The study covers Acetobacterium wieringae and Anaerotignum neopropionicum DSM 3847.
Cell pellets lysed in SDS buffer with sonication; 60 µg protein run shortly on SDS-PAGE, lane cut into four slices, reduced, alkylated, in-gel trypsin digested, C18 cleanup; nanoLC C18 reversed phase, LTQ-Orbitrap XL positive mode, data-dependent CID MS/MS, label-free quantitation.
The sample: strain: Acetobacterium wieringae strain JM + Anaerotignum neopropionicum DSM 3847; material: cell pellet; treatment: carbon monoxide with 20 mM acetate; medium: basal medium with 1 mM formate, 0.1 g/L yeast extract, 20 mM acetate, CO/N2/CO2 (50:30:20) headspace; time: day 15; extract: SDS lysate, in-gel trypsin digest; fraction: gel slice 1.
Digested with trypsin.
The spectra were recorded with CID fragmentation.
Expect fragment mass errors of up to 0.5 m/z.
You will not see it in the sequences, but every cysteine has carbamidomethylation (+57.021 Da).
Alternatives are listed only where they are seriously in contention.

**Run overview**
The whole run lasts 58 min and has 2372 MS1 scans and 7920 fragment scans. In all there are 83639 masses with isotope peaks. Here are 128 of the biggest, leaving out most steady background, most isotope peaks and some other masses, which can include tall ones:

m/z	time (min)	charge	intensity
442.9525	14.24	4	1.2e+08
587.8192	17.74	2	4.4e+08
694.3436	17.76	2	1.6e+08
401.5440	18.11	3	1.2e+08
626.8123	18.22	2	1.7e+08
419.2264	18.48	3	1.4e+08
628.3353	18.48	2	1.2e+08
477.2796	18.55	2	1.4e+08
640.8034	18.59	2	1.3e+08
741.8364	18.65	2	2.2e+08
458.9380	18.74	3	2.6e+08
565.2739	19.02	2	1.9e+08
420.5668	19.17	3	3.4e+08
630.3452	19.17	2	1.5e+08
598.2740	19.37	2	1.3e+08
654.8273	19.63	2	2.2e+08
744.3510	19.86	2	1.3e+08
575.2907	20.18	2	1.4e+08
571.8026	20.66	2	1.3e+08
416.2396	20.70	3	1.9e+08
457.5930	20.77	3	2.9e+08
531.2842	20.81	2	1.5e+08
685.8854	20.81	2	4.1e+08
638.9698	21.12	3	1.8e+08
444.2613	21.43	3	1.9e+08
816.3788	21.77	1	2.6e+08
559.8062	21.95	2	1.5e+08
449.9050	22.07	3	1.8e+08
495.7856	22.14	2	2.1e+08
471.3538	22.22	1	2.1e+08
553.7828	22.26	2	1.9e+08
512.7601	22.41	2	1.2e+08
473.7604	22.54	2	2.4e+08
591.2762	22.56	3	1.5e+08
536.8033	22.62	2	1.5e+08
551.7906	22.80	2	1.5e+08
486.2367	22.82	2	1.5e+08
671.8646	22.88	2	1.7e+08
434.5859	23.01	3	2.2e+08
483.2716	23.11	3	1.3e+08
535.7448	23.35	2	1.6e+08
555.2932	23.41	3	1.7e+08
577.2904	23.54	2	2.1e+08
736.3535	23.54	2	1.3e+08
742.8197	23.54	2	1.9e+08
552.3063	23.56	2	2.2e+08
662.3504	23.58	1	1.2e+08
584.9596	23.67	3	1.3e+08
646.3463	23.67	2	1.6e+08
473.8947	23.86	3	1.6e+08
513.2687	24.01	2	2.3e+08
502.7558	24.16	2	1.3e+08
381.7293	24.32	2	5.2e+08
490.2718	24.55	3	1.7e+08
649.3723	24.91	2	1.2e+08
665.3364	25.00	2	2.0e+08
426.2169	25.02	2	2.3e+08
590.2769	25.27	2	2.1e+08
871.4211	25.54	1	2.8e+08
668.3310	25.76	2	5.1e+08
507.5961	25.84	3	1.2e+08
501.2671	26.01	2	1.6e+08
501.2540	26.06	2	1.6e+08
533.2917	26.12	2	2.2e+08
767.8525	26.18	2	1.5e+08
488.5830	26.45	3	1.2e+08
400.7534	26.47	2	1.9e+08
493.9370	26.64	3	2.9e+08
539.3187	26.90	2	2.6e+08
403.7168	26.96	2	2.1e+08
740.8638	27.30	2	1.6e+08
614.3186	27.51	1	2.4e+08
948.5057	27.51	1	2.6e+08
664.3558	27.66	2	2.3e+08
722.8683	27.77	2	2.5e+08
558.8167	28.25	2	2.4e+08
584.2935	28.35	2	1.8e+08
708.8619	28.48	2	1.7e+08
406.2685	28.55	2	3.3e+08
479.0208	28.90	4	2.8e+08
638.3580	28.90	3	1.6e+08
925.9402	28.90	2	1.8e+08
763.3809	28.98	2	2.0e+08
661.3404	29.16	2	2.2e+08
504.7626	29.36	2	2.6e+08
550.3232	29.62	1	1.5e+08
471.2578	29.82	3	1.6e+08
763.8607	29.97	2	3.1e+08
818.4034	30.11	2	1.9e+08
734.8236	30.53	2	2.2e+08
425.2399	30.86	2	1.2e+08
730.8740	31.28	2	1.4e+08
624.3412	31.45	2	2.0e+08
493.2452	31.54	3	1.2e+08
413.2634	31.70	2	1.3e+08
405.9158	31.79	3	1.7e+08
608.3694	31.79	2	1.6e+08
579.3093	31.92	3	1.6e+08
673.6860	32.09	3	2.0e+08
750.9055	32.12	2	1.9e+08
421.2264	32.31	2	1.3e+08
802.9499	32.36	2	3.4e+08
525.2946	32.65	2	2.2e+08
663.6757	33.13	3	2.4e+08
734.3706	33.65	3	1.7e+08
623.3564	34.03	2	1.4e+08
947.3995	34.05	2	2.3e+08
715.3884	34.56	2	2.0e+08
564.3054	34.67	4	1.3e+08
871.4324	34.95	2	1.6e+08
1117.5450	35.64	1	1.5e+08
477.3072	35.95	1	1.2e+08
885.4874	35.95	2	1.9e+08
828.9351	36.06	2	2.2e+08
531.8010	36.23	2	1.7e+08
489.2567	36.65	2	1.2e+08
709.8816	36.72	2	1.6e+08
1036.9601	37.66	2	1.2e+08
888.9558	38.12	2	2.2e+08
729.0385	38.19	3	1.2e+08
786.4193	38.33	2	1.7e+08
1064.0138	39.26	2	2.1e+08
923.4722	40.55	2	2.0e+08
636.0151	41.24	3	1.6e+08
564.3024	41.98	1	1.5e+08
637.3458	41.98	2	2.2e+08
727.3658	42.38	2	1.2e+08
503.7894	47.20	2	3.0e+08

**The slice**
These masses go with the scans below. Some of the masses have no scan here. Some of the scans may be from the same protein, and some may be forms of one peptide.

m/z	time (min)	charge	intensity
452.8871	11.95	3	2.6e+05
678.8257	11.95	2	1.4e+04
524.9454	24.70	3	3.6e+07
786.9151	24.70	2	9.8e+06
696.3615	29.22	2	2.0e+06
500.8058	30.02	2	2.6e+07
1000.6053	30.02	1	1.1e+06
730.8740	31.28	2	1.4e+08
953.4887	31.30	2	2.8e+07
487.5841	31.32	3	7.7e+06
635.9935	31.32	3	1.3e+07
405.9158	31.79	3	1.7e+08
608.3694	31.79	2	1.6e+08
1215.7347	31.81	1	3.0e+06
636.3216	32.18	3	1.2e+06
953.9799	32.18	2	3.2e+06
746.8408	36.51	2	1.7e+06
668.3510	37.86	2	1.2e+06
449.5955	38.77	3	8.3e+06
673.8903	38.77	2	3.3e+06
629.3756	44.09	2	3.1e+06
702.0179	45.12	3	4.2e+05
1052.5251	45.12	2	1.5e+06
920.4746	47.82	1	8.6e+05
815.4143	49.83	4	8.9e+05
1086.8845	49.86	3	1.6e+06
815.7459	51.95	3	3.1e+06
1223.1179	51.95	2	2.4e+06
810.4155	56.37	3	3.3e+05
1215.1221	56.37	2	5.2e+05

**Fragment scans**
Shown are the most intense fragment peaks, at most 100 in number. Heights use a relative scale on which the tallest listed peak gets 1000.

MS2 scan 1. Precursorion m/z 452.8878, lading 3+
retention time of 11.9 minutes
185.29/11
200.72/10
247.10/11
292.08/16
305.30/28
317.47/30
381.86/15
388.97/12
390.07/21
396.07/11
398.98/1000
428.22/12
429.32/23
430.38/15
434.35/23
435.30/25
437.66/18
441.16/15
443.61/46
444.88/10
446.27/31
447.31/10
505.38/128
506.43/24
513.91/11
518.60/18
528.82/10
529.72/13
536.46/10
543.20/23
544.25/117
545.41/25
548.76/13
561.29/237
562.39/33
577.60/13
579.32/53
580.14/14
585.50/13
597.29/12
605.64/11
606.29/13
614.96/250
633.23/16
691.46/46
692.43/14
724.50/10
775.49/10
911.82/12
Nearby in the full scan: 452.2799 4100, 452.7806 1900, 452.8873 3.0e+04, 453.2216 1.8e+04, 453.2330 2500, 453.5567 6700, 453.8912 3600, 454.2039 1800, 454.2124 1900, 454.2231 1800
Fragment assignments: y3 +TGK at 305.30, y4 +E at 434.35, y5 +A at 505.38, y6²⁺ +K at 317.47, y7²⁺ +Y at 398.98, y10²⁺ +MDD at 579.32, y11²⁺ +A at 614.96, b4 at 446.27, b5 +D at 561.29, b4-NH3 at 429.32, b5-H2O at 543.20, b5-NH3 at 544.25, b4 M+1 at 447.31, y5 M+1 at 506.43, b5-NH3 M+1 at 545.41, b5 M+1 at 562.39
Peptide call: KAMDDYKAETGK
Confidence: 0.99

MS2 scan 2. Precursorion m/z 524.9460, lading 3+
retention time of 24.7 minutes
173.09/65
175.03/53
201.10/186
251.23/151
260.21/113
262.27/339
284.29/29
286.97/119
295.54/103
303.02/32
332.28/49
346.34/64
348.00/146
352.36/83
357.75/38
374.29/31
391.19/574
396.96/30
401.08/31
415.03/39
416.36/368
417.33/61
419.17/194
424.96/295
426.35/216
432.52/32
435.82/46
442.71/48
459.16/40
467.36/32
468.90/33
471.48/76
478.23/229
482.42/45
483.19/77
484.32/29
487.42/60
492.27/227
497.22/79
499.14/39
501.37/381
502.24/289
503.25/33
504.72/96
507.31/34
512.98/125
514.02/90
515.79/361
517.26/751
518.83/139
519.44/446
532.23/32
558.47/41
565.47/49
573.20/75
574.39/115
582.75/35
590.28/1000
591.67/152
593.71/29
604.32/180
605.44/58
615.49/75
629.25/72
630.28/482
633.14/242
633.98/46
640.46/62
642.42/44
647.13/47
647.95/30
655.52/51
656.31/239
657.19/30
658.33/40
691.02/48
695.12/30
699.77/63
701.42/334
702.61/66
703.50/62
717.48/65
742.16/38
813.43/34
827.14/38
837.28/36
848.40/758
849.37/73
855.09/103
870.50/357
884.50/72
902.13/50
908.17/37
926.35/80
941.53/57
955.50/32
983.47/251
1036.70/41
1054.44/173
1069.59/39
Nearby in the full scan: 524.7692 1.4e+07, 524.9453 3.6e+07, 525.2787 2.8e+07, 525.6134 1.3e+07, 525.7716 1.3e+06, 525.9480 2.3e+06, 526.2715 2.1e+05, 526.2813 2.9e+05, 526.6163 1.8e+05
Fragment assignments: y1 +R at 175.03, y2 +S at 262.27, y3 +E at 391.19, y4²⁺ +Q at 260.21, y5 +A at 590.28, y6²⁺ +L at 352.36, y8²⁺ +DD at 467.36, y10²⁺ +VD at 574.39, b4 at 426.35, b6 +VD at 640.46, b8 +DD at 870.50, b9 +L at 983.47, b9²⁺ at 492.27, b10 +A at 1054.44, b11²⁺ +Q at 591.67, b12²⁺ +E at 656.31
Peptide call: KIAIVDDDLAQESR
Confidence: 0.99

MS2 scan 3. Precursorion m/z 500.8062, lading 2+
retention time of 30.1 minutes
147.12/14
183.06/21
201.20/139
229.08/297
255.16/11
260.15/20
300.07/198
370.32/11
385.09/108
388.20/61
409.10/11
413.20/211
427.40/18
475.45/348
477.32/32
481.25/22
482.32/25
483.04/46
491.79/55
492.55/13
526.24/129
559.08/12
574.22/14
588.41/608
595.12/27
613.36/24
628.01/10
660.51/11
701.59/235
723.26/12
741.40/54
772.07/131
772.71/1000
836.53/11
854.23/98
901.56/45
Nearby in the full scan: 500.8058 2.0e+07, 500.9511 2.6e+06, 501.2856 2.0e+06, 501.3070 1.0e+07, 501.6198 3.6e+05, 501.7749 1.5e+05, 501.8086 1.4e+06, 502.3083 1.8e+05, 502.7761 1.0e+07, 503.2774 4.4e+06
Fragment assignments: y1 +K at 147.12, y2 +L at 260.15, y3 +Q at 388.20, y4 +S at 475.45, y5 +L at 588.41, y6 +I at 701.59, y8 +EA at 901.56, b2 +VE at 229.08, b3 +A at 300.07, b4 +I at 413.20, b5 +L at 526.24, b6 +S at 613.36, b7 +Q at 741.40, a2 at 201.20, precursor-H2O²⁺ at 491.79
Peptide call: VEAILSQLK
Confidence: 0.99

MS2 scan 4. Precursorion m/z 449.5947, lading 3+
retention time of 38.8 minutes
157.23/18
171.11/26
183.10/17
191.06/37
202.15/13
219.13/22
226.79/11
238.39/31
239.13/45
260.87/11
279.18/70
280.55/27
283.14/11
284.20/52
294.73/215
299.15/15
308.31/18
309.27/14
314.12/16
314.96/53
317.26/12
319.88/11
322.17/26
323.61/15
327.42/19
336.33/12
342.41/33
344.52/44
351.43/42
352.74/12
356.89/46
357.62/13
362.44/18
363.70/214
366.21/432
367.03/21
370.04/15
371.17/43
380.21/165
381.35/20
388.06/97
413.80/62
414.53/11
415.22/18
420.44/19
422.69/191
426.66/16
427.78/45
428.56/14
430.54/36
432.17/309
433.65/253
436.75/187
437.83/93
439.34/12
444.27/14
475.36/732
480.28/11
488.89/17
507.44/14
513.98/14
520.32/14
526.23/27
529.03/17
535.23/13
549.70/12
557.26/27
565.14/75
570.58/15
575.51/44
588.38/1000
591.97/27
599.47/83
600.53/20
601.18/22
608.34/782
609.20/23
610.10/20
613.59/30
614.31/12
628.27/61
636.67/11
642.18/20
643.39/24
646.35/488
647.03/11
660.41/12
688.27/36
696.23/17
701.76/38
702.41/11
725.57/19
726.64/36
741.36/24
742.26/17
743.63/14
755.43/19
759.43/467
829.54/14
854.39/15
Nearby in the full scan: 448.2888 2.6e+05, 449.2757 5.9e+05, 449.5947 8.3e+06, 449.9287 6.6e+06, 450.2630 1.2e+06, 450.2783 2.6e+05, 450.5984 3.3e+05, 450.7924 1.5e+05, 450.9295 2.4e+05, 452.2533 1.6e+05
Compared with scan 3, the neutral mass is about 346.16 Da heavier. Recurring here: that scan's y4 and y5. Shifted by that mass: that scan's b3 to 646.35 (b6 here), b4 to 759.43 (b7 here).
Fragment assignments: y4 at 475.36, y5 +L at 588.38, y5²⁺ at 294.73, y6²⁺ +I at 351.43, y11²⁺ at 608.34, b2 +MS at 219.13, b6 at 646.35, b7 +I at 759.43, b7²⁺ at 380.21, b8²⁺ +L at 436.75, y11-H2O²⁺ at 599.47, b5-H2O at 557.26, a2 at 191.06
Peptide call: MSKVEAILSQLK
Confidence: 0.99

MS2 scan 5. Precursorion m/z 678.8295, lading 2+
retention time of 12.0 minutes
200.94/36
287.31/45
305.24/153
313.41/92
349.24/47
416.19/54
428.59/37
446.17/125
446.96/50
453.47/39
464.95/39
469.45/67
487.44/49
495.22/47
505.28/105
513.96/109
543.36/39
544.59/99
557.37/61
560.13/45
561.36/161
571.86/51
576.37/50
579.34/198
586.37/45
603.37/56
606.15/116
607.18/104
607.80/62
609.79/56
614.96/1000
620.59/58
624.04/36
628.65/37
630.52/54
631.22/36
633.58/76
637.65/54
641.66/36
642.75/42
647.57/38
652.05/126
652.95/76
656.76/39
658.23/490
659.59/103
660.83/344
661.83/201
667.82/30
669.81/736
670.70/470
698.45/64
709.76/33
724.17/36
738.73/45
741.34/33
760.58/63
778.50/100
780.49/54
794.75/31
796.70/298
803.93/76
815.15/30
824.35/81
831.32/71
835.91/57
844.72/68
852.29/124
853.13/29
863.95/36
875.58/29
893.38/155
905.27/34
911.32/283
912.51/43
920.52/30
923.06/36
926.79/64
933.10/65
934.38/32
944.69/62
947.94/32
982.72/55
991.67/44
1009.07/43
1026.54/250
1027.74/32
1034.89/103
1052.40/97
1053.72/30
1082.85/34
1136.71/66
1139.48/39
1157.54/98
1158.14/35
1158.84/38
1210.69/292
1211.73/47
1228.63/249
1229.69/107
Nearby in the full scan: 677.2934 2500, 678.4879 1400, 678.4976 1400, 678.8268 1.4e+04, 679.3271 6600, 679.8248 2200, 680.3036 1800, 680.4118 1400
The same neutral mass as scan 1, in a different charge state and at about the same time. Shared peaks include scan 1's b4, b5, y3, y5, y10²⁺ and y11²⁺.
Fragment assignments: y3 +TGK at 305.24, y5 +AE at 505.28, y7 +YK at 796.70, y8 +D at 911.32, y9 +D at 1026.54, y9²⁺ at 513.96, y10 +M at 1157.54, y10²⁺ at 579.34, y11 +A at 1228.63, y11²⁺ at 614.96, b4 at 446.17, b5 +D at 561.36, b7 +YK at 852.29, b9 +AE at 1052.40, b11 +TG at 1210.69, y3-H2O at 287.31, y7-H2O at 778.50, y10-H2O at 1139.48, b3-H2O at 313.41, b5-H2O at 543.36, a7 at 824.35, precursor-H2O²⁺ at 669.81, b7 M+1 at 853.13, y8 M+1 at 912.51, y11 M+1 at 1229.69
Peptide call: KAMDDYKAETGK
Confidence: 0.99

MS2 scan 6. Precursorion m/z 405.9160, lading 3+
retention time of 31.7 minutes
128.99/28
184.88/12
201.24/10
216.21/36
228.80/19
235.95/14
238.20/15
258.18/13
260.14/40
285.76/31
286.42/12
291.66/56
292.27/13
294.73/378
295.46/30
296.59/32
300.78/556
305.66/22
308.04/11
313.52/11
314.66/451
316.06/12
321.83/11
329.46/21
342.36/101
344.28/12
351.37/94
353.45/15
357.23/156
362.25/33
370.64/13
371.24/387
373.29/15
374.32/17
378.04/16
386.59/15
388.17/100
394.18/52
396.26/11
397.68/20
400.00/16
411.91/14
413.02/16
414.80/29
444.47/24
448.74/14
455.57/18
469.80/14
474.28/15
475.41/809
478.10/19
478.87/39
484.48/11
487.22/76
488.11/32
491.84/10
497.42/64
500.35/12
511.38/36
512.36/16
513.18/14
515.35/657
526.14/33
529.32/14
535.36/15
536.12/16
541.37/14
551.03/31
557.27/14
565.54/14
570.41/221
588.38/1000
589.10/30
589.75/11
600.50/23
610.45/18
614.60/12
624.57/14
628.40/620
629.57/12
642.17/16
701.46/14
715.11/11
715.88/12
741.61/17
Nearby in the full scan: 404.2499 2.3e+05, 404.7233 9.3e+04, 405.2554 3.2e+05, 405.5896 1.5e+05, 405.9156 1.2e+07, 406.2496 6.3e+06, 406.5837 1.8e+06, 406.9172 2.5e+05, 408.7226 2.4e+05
Compared with scan 4, the neutral mass is about 131.04 Da lighter. The peaks in common include scan 4's y4, y5, y5²⁺ and y6²⁺. Shifted by that mass, divided by the ion's charge: scan 4's b6 to 515.35 (b5 here), b7 to 628.40 (b6 here), b7²⁺ to 314.66 (b6²⁺ here), b8²⁺ to 371.24 (b7²⁺ here).
Fragment assignments: y2 +LK at 260.14, y3 +Q at 388.17, y4 +S at 475.41, y5 +L at 588.38, y5²⁺ at 294.73, y6²⁺ +I at 351.37, b2 +SK at 216.21, b5 +VEA at 515.35, b6 +I at 628.40, b6²⁺ at 314.66, b7²⁺ +L at 371.24, b8²⁺ +S at 414.80, b9²⁺ +Q at 478.87, y5-H2O at 570.41, y5-H2O²⁺ at 285.76, y6-H2O²⁺ at 342.36, b6-H2O²⁺ at 305.66, b7-H2O²⁺ at 362.25, b6 M+1 at 629.57
Peptide call: SKVEAILSQLK
Confidence: 0.99

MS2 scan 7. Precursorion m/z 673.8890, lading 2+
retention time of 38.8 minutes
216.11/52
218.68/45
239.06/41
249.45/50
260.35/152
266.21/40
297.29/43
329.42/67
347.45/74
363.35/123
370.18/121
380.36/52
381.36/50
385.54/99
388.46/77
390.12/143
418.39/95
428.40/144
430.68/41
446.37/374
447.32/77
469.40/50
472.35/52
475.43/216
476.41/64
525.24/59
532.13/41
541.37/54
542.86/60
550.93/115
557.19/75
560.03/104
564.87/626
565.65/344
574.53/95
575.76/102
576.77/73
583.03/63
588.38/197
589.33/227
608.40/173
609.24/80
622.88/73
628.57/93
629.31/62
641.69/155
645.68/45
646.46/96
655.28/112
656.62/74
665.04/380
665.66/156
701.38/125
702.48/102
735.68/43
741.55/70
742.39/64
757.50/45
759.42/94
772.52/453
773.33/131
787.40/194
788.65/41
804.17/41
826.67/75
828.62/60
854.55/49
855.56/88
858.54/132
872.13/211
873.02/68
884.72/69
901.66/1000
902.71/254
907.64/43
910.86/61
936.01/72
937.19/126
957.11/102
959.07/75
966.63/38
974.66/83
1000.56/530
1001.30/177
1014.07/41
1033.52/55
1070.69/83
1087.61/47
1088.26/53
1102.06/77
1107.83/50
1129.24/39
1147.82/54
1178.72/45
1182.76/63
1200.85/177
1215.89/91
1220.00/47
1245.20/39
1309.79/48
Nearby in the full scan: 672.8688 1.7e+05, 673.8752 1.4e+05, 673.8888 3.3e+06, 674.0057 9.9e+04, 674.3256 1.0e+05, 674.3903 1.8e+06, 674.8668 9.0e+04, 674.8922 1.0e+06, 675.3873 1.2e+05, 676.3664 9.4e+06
Same neutral mass as scan 4, at another charge and at about the same time. Recurring here: that scan's b6, b7, y4, y5 and y11²⁺.
Fragment assignments: y2 +LK at 260.35, y3 +Q at 388.46, y4 +S at 475.43, y5 +L at 588.38, y6 +I at 701.38, y7 +A at 772.52, y8 +E at 901.66, y9 +V at 1000.56, y10²⁺ +K at 564.87, y11 +S at 1215.89, y11²⁺ at 608.40, b4 at 446.37, b6 +EA at 646.46, b7 +I at 759.42, b10 +LSQ at 1087.61, b11 +L at 1200.85, y3-H2O at 370.18, b4-H2O at 428.40, b6-NH3 at 629.31, b7-H2O at 741.55, b8-H2O at 854.55, b8-NH3 at 855.56, b10-NH3 at 1070.69, b11-H2O at 1182.76, a4 at 418.39, precursor-H2O²⁺ at 665.04, b4 M+1 at 447.32, y4 M+1 at 476.41, y7 M+1 at 773.33, y8 M+1 at 902.71
Peptide call: MSKVEAILSQLK
Confidence: 0.99

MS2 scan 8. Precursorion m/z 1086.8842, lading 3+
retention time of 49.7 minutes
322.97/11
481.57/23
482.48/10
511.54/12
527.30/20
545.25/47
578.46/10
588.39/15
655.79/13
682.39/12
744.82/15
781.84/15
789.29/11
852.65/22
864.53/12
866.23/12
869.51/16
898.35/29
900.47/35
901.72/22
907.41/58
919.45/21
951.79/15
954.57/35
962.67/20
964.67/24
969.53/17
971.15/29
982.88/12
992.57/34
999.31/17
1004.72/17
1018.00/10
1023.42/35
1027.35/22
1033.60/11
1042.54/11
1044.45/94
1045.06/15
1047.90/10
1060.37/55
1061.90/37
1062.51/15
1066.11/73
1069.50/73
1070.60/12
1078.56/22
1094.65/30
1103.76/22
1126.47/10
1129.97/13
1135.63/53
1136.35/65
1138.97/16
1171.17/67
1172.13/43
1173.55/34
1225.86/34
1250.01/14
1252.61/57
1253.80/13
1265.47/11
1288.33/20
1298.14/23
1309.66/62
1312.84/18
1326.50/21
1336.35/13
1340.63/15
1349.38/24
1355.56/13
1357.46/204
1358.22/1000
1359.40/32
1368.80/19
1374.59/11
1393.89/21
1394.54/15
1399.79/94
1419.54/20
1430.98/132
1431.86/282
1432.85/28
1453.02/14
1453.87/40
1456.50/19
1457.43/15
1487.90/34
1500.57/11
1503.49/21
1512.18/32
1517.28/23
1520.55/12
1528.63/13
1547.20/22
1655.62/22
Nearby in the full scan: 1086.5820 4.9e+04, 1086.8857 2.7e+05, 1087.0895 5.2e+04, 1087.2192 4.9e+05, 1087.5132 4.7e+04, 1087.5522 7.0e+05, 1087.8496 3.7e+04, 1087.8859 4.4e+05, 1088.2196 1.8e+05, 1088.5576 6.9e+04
Fragment assignments: y10 at 1060.37, y11 +L at 1173.55, y17²⁺ at 901.72, y21²⁺ at 1135.63, y22²⁺ +A at 1171.17, y23²⁺ +Y at 1252.61, y25²⁺ +PI at 1357.46, y26²⁺ +M(+15.99) at 1430.98, y27²⁺ +I at 1487.90, y29³⁺ +VG at 1044.45, b6 at 545.25, b26²⁺ at 1399.79, b6-H2O at 527.30, b9-H2O at 900.47, b25-H2O²⁺ at 1298.14
Peptide call: GAVGIM(+15.99)PIYAPEELVHATGYLPM(+15.99)GIWGAQGK
Confidence: 0.98

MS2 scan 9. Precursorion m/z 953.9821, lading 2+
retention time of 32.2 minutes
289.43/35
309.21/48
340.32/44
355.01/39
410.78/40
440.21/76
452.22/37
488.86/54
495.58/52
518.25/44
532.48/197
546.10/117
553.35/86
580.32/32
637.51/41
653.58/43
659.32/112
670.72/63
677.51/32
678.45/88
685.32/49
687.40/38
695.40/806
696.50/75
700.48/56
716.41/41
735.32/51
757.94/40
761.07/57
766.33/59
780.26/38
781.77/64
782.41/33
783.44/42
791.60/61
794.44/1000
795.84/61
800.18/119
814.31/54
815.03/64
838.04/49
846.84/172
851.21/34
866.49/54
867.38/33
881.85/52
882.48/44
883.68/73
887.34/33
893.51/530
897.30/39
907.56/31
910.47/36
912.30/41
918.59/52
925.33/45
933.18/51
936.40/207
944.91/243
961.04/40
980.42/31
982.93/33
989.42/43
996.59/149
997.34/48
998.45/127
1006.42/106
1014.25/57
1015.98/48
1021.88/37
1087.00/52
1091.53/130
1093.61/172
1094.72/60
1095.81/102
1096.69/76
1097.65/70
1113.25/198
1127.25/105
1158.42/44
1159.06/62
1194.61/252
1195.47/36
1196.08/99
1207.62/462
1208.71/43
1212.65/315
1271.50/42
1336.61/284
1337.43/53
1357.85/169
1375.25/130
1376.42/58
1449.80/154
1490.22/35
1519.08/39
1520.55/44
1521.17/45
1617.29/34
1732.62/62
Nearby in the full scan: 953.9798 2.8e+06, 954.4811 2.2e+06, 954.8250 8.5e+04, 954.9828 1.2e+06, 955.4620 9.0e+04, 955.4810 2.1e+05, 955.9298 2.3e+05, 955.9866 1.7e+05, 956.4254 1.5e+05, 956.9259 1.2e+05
Fragment assignments: y5 at 695.40, y6 +V at 794.44, y7 +V at 893.51, y8 +I at 1006.42, y9 +S at 1093.61, y10 +N at 1207.62, y11 +E at 1336.61, y12 +L at 1449.80, y15²⁺ +N(+0.98)GA at 846.84, b7 at 700.48, b12 at 1212.65, b5-H2O at 440.21, b6-H2O at 553.35, b10-H2O at 996.59, b12-H2O at 1194.61, b13-H2O at 1357.85, precursor-H2O²⁺ at 944.91, y5 M+1 at 696.50, y9 M+1 at 1094.72, b12-H2O M+1 at 1195.47, y10 M+1 at 1208.71, y11 M+1 at 1337.43
Peptide call: ITN(+0.98)GALENSIVVYNENR
Confidence: 0.95

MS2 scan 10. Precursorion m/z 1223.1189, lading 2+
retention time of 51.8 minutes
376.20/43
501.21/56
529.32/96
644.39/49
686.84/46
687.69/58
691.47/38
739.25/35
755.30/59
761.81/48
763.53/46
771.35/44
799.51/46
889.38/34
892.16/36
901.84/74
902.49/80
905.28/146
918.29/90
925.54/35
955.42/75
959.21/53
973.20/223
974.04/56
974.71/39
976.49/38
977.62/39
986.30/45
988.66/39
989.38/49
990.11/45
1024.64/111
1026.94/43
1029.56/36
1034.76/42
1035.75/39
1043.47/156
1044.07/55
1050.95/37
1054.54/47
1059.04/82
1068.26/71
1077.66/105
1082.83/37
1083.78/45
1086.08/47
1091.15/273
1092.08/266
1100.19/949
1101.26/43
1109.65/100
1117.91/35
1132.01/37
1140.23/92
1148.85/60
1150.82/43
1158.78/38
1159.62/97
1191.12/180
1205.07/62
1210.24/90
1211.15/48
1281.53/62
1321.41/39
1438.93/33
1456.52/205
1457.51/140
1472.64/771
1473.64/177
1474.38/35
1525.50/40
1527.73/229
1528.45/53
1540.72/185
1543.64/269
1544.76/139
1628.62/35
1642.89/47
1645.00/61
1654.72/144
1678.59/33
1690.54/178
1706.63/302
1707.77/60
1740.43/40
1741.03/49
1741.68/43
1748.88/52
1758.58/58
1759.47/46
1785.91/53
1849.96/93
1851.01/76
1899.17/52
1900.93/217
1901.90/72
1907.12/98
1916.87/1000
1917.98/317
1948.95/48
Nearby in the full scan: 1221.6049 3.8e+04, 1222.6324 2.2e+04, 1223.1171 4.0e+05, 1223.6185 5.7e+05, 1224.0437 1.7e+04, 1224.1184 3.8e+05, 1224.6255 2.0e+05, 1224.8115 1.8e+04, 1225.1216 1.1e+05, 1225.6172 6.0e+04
Fragment assignments: y3 +LPM(+15.99) at 376.20, y8 at 905.28, y13 at 1472.64, y14 +A at 1543.64, y15 +Y at 1706.63, y17 +PI at 1916.87, y18²⁺ +M at 1024.64, y20²⁺ +GI at 1109.65, b6 at 529.32, b8 +PI at 739.25, b9 +Y at 902.49, b15 at 1540.72, b17 +HA at 1748.88, b18 +T at 1849.96, y9-H2O at 986.30, b10-H2O at 955.42, a6 at 501.21, y13 M+1 at 1473.64, y14 M+1 at 1544.76, y15 M+1 at 1707.77, b18 M+1 at 1851.01, y17 M+1 at 1917.98
Peptide call: GAVGIMPIYAPEELVHATGYLPM(+15.99)
Confidence: 0.95

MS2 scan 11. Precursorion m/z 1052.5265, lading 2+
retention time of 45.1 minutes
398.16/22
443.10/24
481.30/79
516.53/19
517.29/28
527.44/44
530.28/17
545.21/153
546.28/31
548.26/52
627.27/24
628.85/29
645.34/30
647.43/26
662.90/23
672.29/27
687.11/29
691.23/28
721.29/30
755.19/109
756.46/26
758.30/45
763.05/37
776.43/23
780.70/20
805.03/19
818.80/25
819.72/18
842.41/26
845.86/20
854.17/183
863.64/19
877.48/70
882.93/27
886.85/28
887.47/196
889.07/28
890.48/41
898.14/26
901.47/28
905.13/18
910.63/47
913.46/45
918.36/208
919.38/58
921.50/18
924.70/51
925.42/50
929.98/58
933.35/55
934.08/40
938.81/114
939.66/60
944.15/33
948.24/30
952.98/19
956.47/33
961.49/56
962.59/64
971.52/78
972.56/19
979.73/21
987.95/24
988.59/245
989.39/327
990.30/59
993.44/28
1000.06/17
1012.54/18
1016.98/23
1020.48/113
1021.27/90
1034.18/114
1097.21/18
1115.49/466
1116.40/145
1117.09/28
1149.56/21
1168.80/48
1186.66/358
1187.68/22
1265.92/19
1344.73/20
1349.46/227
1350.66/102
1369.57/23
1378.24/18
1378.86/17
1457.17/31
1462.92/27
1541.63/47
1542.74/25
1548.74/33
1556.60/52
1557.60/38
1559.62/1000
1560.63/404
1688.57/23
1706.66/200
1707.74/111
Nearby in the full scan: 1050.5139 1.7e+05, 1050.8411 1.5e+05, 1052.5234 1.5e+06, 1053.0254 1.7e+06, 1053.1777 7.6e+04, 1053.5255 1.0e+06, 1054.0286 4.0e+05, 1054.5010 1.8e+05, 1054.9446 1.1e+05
Compared with scan 10, the neutral mass is about 341.18 Da lighter. Moved by the same mass, divided by the ion's charge: scan 10's b8 to 398.16 (b5 here), y18²⁺ to 854.17 (y15²⁺ here), y20²⁺ to 938.81 (y17²⁺ here).
Fragment assignments: y5 at 548.26, y10 at 1115.49, y11 +A at 1186.66, y12 +Y at 1349.46, y14 +PI at 1559.62, y15 +M(+15.99) at 1706.66, y15²⁺ at 854.17, y17²⁺ +GI at 938.81, y18²⁺ +V at 988.59, b5 at 398.16, b6 +M(+15.99) at 545.21, b8 +PI at 755.19, b9 +Y at 918.36, b10 +A at 989.39, b15 at 1556.60, y14-H2O at 1541.63, b6 M+1 at 546.28, b9 M+1 at 919.38, b10 M+1 at 990.30, y10 M+1 at 1116.40, y11 M+1 at 1187.68, y12 M+1 at 1350.66, y14-H2O M+1 at 1542.74, b15 M+1 at 1557.60, y14 M+1 at 1560.63, y15 M+1 at 1707.74
Peptide call: GAVGIM(+15.99)PIYAPEELVHATGY
Confidence: 0.99

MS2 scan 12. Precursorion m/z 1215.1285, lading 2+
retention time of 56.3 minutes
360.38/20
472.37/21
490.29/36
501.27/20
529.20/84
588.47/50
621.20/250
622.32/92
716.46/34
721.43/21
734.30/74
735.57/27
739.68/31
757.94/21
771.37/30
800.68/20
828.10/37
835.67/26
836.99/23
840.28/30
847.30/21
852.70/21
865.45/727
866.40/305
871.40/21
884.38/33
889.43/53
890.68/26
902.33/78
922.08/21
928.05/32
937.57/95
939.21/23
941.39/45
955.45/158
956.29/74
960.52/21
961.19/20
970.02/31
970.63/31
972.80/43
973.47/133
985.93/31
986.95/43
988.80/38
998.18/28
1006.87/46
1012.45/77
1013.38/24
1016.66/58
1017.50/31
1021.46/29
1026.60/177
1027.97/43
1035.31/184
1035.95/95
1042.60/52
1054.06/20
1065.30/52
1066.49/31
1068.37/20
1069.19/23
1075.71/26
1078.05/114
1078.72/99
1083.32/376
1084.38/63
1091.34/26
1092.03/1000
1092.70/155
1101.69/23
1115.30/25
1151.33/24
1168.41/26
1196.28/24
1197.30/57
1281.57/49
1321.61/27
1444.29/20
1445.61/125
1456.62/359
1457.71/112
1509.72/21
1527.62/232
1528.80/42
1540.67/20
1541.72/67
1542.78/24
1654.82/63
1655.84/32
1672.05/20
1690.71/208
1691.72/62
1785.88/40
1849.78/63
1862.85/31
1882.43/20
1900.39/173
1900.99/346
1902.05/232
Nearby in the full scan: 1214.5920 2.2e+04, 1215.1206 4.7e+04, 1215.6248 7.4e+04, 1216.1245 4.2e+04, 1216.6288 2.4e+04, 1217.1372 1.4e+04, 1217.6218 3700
Relative to scan 10, the neutral mass is about 15.98 Da lighter. Recurring here: scan 10's b6, b15 and b18. Shifted by that mass: that scan's y8 to 889.43, y13 to 1456.62, y14 to 1527.62, y15 to 1690.71, y17 to 1900.99.
Fragment assignments: y8 at 889.43, y13 at 1456.62, y14 +A at 1527.62, y15 +Y at 1690.71, y17 +PI at 1900.99, b6 at 529.20, b10 at 973.47, b15 at 1540.67, b18 +HAT at 1849.78, b20²⁺ +GY at 1035.31, b21²⁺ +L at 1092.03, y7-H2O at 734.30, y8-H2O at 871.40, y14-H2O at 1509.72, y16-H2O at 1785.88, y20-H2O²⁺ at 1092.70, b9-H2O at 884.38, b10-H2O at 955.45, b20-H2O²⁺ at 1026.60, a6 at 501.27, b10-H2O M+1 at 956.29, y13 M+1 at 1457.71, y14 M+1 at 1528.80, y15 M+1 at 1691.72, y17 M+1 at 1902.05
Peptide call: GAVGIMPIYAPEELVHATGYLPM
Confidence: 0.90

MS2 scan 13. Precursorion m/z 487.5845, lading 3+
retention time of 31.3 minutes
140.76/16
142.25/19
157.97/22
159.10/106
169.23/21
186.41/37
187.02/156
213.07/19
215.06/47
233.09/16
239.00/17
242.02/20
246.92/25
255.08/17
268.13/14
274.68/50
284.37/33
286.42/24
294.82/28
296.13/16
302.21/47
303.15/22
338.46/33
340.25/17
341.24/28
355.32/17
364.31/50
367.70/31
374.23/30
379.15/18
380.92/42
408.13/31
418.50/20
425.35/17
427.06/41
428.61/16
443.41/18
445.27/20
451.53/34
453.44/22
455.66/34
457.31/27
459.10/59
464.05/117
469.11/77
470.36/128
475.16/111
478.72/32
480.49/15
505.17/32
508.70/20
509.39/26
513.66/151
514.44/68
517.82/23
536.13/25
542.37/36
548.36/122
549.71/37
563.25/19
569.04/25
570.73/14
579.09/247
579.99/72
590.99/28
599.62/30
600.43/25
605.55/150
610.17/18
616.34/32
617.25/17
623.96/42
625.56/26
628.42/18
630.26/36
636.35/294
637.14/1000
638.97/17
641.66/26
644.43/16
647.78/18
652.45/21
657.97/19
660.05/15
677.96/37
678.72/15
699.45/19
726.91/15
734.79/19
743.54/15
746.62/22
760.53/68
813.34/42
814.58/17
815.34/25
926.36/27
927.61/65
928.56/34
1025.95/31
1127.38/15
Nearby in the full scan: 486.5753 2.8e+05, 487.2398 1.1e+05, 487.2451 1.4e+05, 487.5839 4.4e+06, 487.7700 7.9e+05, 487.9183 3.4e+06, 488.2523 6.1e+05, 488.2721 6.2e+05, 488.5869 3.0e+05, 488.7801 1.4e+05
Fragment assignments: y4 at 548.36, y5 +G at 605.55, y6²⁺ +E at 367.70, y9²⁺ +DGQ at 517.82, y11²⁺ +VL at 623.96, b2 +VD at 215.06, b5 +VLD at 542.37, a2 at 187.02
Peptide call: VDVLDGQEGPLYR
Confidence: 0.90

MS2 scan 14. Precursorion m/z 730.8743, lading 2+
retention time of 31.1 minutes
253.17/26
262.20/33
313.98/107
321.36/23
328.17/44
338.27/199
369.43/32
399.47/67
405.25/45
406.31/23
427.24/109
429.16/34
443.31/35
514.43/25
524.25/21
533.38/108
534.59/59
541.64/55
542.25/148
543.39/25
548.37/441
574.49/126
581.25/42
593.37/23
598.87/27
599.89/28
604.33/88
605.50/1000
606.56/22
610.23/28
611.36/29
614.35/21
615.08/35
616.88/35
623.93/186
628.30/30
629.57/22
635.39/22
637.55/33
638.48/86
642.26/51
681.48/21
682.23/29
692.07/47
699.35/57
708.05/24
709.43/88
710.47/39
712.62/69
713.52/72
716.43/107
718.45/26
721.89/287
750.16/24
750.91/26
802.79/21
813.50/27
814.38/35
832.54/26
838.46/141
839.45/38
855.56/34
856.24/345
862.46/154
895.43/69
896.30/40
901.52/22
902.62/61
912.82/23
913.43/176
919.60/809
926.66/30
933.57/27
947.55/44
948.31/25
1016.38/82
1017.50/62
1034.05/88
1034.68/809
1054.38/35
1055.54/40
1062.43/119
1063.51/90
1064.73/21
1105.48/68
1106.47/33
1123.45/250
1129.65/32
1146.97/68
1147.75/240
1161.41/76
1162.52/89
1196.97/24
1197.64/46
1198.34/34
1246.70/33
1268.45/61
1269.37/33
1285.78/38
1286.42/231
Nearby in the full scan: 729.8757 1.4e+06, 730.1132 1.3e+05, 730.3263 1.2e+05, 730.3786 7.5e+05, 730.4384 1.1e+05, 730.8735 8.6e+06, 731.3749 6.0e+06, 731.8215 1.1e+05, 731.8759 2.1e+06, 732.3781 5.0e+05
Same neutral mass as scan 13, at another charge and at about the same time. Recurring here: that scan's b5, y4, y5 and y11²⁺.
Fragment assignments: y2 +YR at 338.27, y4 +PL at 548.37, y5 +G at 605.50, y7 +QE at 862.46, y8 +G at 919.60, y9 +D at 1034.68, y10 +L at 1147.75, y10²⁺ at 574.49, y11 +V at 1246.70, y11²⁺ at 623.93, b3 +VDV at 313.98, b4 +L at 427.24, b5 +D at 542.25, b8 +GQE at 856.24, b9 +G at 913.43, b11 +PL at 1123.45, b12 +Y at 1286.42, y6-H2O at 716.43, y8-H2O at 901.52, y9-H2O at 1016.38, y10-H2O at 1129.65, b5-H2O at 524.25, b6-H2O at 581.25, b7-H2O at 709.43, b8-H2O at 838.46, b9-H2O at 895.43, b11-H2O at 1105.48, precursor-H2O²⁺ at 721.89, b5 M+1 at 543.39, y5 M+1 at 606.56
Peptide call: VDVLDGQEGPLYR
Confidence: 0.99

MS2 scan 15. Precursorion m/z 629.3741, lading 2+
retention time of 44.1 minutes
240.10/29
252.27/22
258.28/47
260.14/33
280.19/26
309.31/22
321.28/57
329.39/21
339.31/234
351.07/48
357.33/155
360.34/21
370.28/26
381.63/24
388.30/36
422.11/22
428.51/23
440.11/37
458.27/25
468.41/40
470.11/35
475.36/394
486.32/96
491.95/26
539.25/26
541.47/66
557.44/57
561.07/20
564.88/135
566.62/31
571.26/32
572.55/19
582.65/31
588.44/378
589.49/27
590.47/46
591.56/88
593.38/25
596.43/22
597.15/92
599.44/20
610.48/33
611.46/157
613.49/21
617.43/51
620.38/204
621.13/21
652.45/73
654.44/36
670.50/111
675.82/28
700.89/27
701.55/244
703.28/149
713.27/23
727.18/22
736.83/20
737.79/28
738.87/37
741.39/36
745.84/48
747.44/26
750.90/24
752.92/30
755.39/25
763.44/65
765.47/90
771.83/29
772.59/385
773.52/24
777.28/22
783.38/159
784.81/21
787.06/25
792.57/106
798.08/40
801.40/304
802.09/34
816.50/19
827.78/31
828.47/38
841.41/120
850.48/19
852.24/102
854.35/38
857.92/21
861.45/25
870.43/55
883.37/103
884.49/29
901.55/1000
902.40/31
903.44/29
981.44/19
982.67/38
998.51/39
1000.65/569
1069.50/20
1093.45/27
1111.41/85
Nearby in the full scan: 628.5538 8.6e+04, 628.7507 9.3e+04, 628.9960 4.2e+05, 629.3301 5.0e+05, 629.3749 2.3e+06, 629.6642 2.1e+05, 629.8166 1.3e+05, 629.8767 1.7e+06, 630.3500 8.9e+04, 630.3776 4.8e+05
Relative to scan 6, this peptide measures about 42.01 Da heavier. The peaks in common include scan 6's y3, y4 and y5. Moved by the same mass: scan 6's b2 to 258.28, b5 to 557.44, b6 to 670.50.
Fragment assignments: y3 +QLK at 388.30, y4 +S at 475.36, y5 +L at 588.44, y6 +I at 701.55, y7 +A at 772.59, y8 +E at 901.55, y9 +V at 1000.65, y10²⁺ +K at 564.88, b2 +(+42.01)-SK at 258.28, b3 +V at 357.33, b4 +E at 486.32, b5 +A at 557.44, b6 +I at 670.50, b7 +L at 783.38, y3-H2O at 370.28, y9-H2O at 982.67, b2-H2O at 240.10, b3-H2O at 339.31, b4-H2O at 468.41, b5-H2O at 539.25, b6-H2O at 652.45, b7-H2O at 765.47, precursor-H2O²⁺ at 620.38, y5 M+1 at 589.49, y7 M+1 at 773.52, y8 M+1 at 902.40
Peptide call: (+42.01)-SKVEAILSQLK
Confidence: 0.95

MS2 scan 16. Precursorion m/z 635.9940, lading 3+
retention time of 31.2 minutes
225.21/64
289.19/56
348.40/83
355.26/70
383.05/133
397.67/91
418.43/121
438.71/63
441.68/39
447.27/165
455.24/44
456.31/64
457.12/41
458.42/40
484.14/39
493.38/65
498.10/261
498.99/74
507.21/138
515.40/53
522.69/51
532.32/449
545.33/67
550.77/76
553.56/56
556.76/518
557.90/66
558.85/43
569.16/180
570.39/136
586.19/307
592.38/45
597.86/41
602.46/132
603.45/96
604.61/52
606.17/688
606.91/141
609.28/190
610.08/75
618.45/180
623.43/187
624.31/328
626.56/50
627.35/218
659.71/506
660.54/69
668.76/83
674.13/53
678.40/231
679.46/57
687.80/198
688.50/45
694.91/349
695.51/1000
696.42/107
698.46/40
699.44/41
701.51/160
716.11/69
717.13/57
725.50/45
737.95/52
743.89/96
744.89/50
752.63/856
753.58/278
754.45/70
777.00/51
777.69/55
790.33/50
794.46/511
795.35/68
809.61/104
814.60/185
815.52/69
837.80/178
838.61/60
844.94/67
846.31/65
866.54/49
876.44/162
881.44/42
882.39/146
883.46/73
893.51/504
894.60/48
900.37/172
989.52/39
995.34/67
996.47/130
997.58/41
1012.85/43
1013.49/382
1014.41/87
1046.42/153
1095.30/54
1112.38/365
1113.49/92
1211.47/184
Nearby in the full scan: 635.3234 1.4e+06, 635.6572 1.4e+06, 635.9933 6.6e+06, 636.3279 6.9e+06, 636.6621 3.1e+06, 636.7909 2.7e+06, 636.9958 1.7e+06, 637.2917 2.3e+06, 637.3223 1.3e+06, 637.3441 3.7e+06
Against scan 9, the neutral mass is about 0.99 Da lighter. Recurring here: scan 9's y5, y6 and y7.
Fragment assignments: y2 +NR at 289.19, y3 +E at 418.43, y4 +N at 532.32, y5 +Y at 695.51, y5²⁺ at 348.40, y6 +V at 794.46, y6²⁺ at 397.67, y7 +V at 893.51, y7²⁺ at 447.27, y11²⁺ at 668.76, y12²⁺ +L at 725.50, b7 at 699.44, b9 +NS at 900.37, b10 +I at 1013.49, b10²⁺ at 507.21, b11 +V at 1112.38, b11²⁺ at 556.76, b12²⁺ +V at 606.17, b13²⁺ +Y at 687.80, b15²⁺ +NE at 809.61, b16²⁺ +N at 866.54, y7-NH3 at 876.44, b9-H2O at 882.39, y5 M+1 at 696.42, y6 M+1 at 795.35, y7 M+1 at 894.60, b10 M+1 at 1014.41, b11 M+1 at 1113.49
Peptide call: ITNGALENSIVVYNENR
Confidence: 0.99

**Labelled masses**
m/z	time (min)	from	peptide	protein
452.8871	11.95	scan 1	KAMDDYKAETGK	fldC
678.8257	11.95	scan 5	KAMDDYKAETGK	fldC
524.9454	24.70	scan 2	KIAIVDDDLAQESR	fldC
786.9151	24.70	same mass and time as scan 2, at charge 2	KIAIVDDDLAQESR	fldC
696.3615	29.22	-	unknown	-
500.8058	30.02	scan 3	VEAILSQLK	fldC
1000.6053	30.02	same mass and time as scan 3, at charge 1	VEAILSQLK	fldC
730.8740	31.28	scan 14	VDVLDGQEGPLYR	fldC
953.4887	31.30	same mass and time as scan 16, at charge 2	ITNGALENSIVVYNENR	fldC
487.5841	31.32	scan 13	VDVLDGQEGPLYR	fldC
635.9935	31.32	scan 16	ITNGALENSIVVYNENR	fldC
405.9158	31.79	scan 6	SKVEAILSQLK	fldC
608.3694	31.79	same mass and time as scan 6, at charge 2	SKVEAILSQLK	fldC
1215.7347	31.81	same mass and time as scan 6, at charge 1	SKVEAILSQLK	fldC
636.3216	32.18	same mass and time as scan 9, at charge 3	ITN(+0.98)GALENSIVVYNENR	fldC
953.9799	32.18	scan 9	ITN(+0.98)GALENSIVVYNENR	fldC
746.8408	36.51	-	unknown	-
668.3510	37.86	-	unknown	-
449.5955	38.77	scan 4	MSKVEAILSQLK	fldC
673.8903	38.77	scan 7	MSKVEAILSQLK	fldC
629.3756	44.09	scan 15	(+42.01)-SKVEAILSQLK	fldC
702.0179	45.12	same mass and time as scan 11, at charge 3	GAVGIM(+15.99)PIYAPEELVHATGY	fldC
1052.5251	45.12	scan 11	GAVGIM(+15.99)PIYAPEELVHATGY	fldC
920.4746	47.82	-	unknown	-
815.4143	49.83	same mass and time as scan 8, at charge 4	GAVGIM(+15.99)PIYAPEELVHATGYLPM(+15.99)GIWGAQGK	fldC
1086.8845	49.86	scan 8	GAVGIM(+15.99)PIYAPEELVHATGYLPM(+15.99)GIWGAQGK	fldC
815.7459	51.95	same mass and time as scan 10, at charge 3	GAVGIMPIYAPEELVHATGYLPM(+15.99)	fldC
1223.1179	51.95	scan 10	GAVGIMPIYAPEELVHATGYLPM(+15.99)	fldC
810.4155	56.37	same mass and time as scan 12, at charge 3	GAVGIMPIYAPEELVHATGYLPM	fldC
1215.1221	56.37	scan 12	GAVGIMPIYAPEELVHATGYLPM	fldC

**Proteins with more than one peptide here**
- Scans 1, 2, 3, 4, 5, 6, 7, 8, 9, 10, 11, 12, 13, 14, 15 and 16: 10 peptides of R-phenyllactate dehydratase beta subunit (fldC, A0A136WEH2, Anaerotignum neopropionicum). These scans cover residues 1-12, 20-62, 156-172, 253-266 and 270-282 of its 374 residues.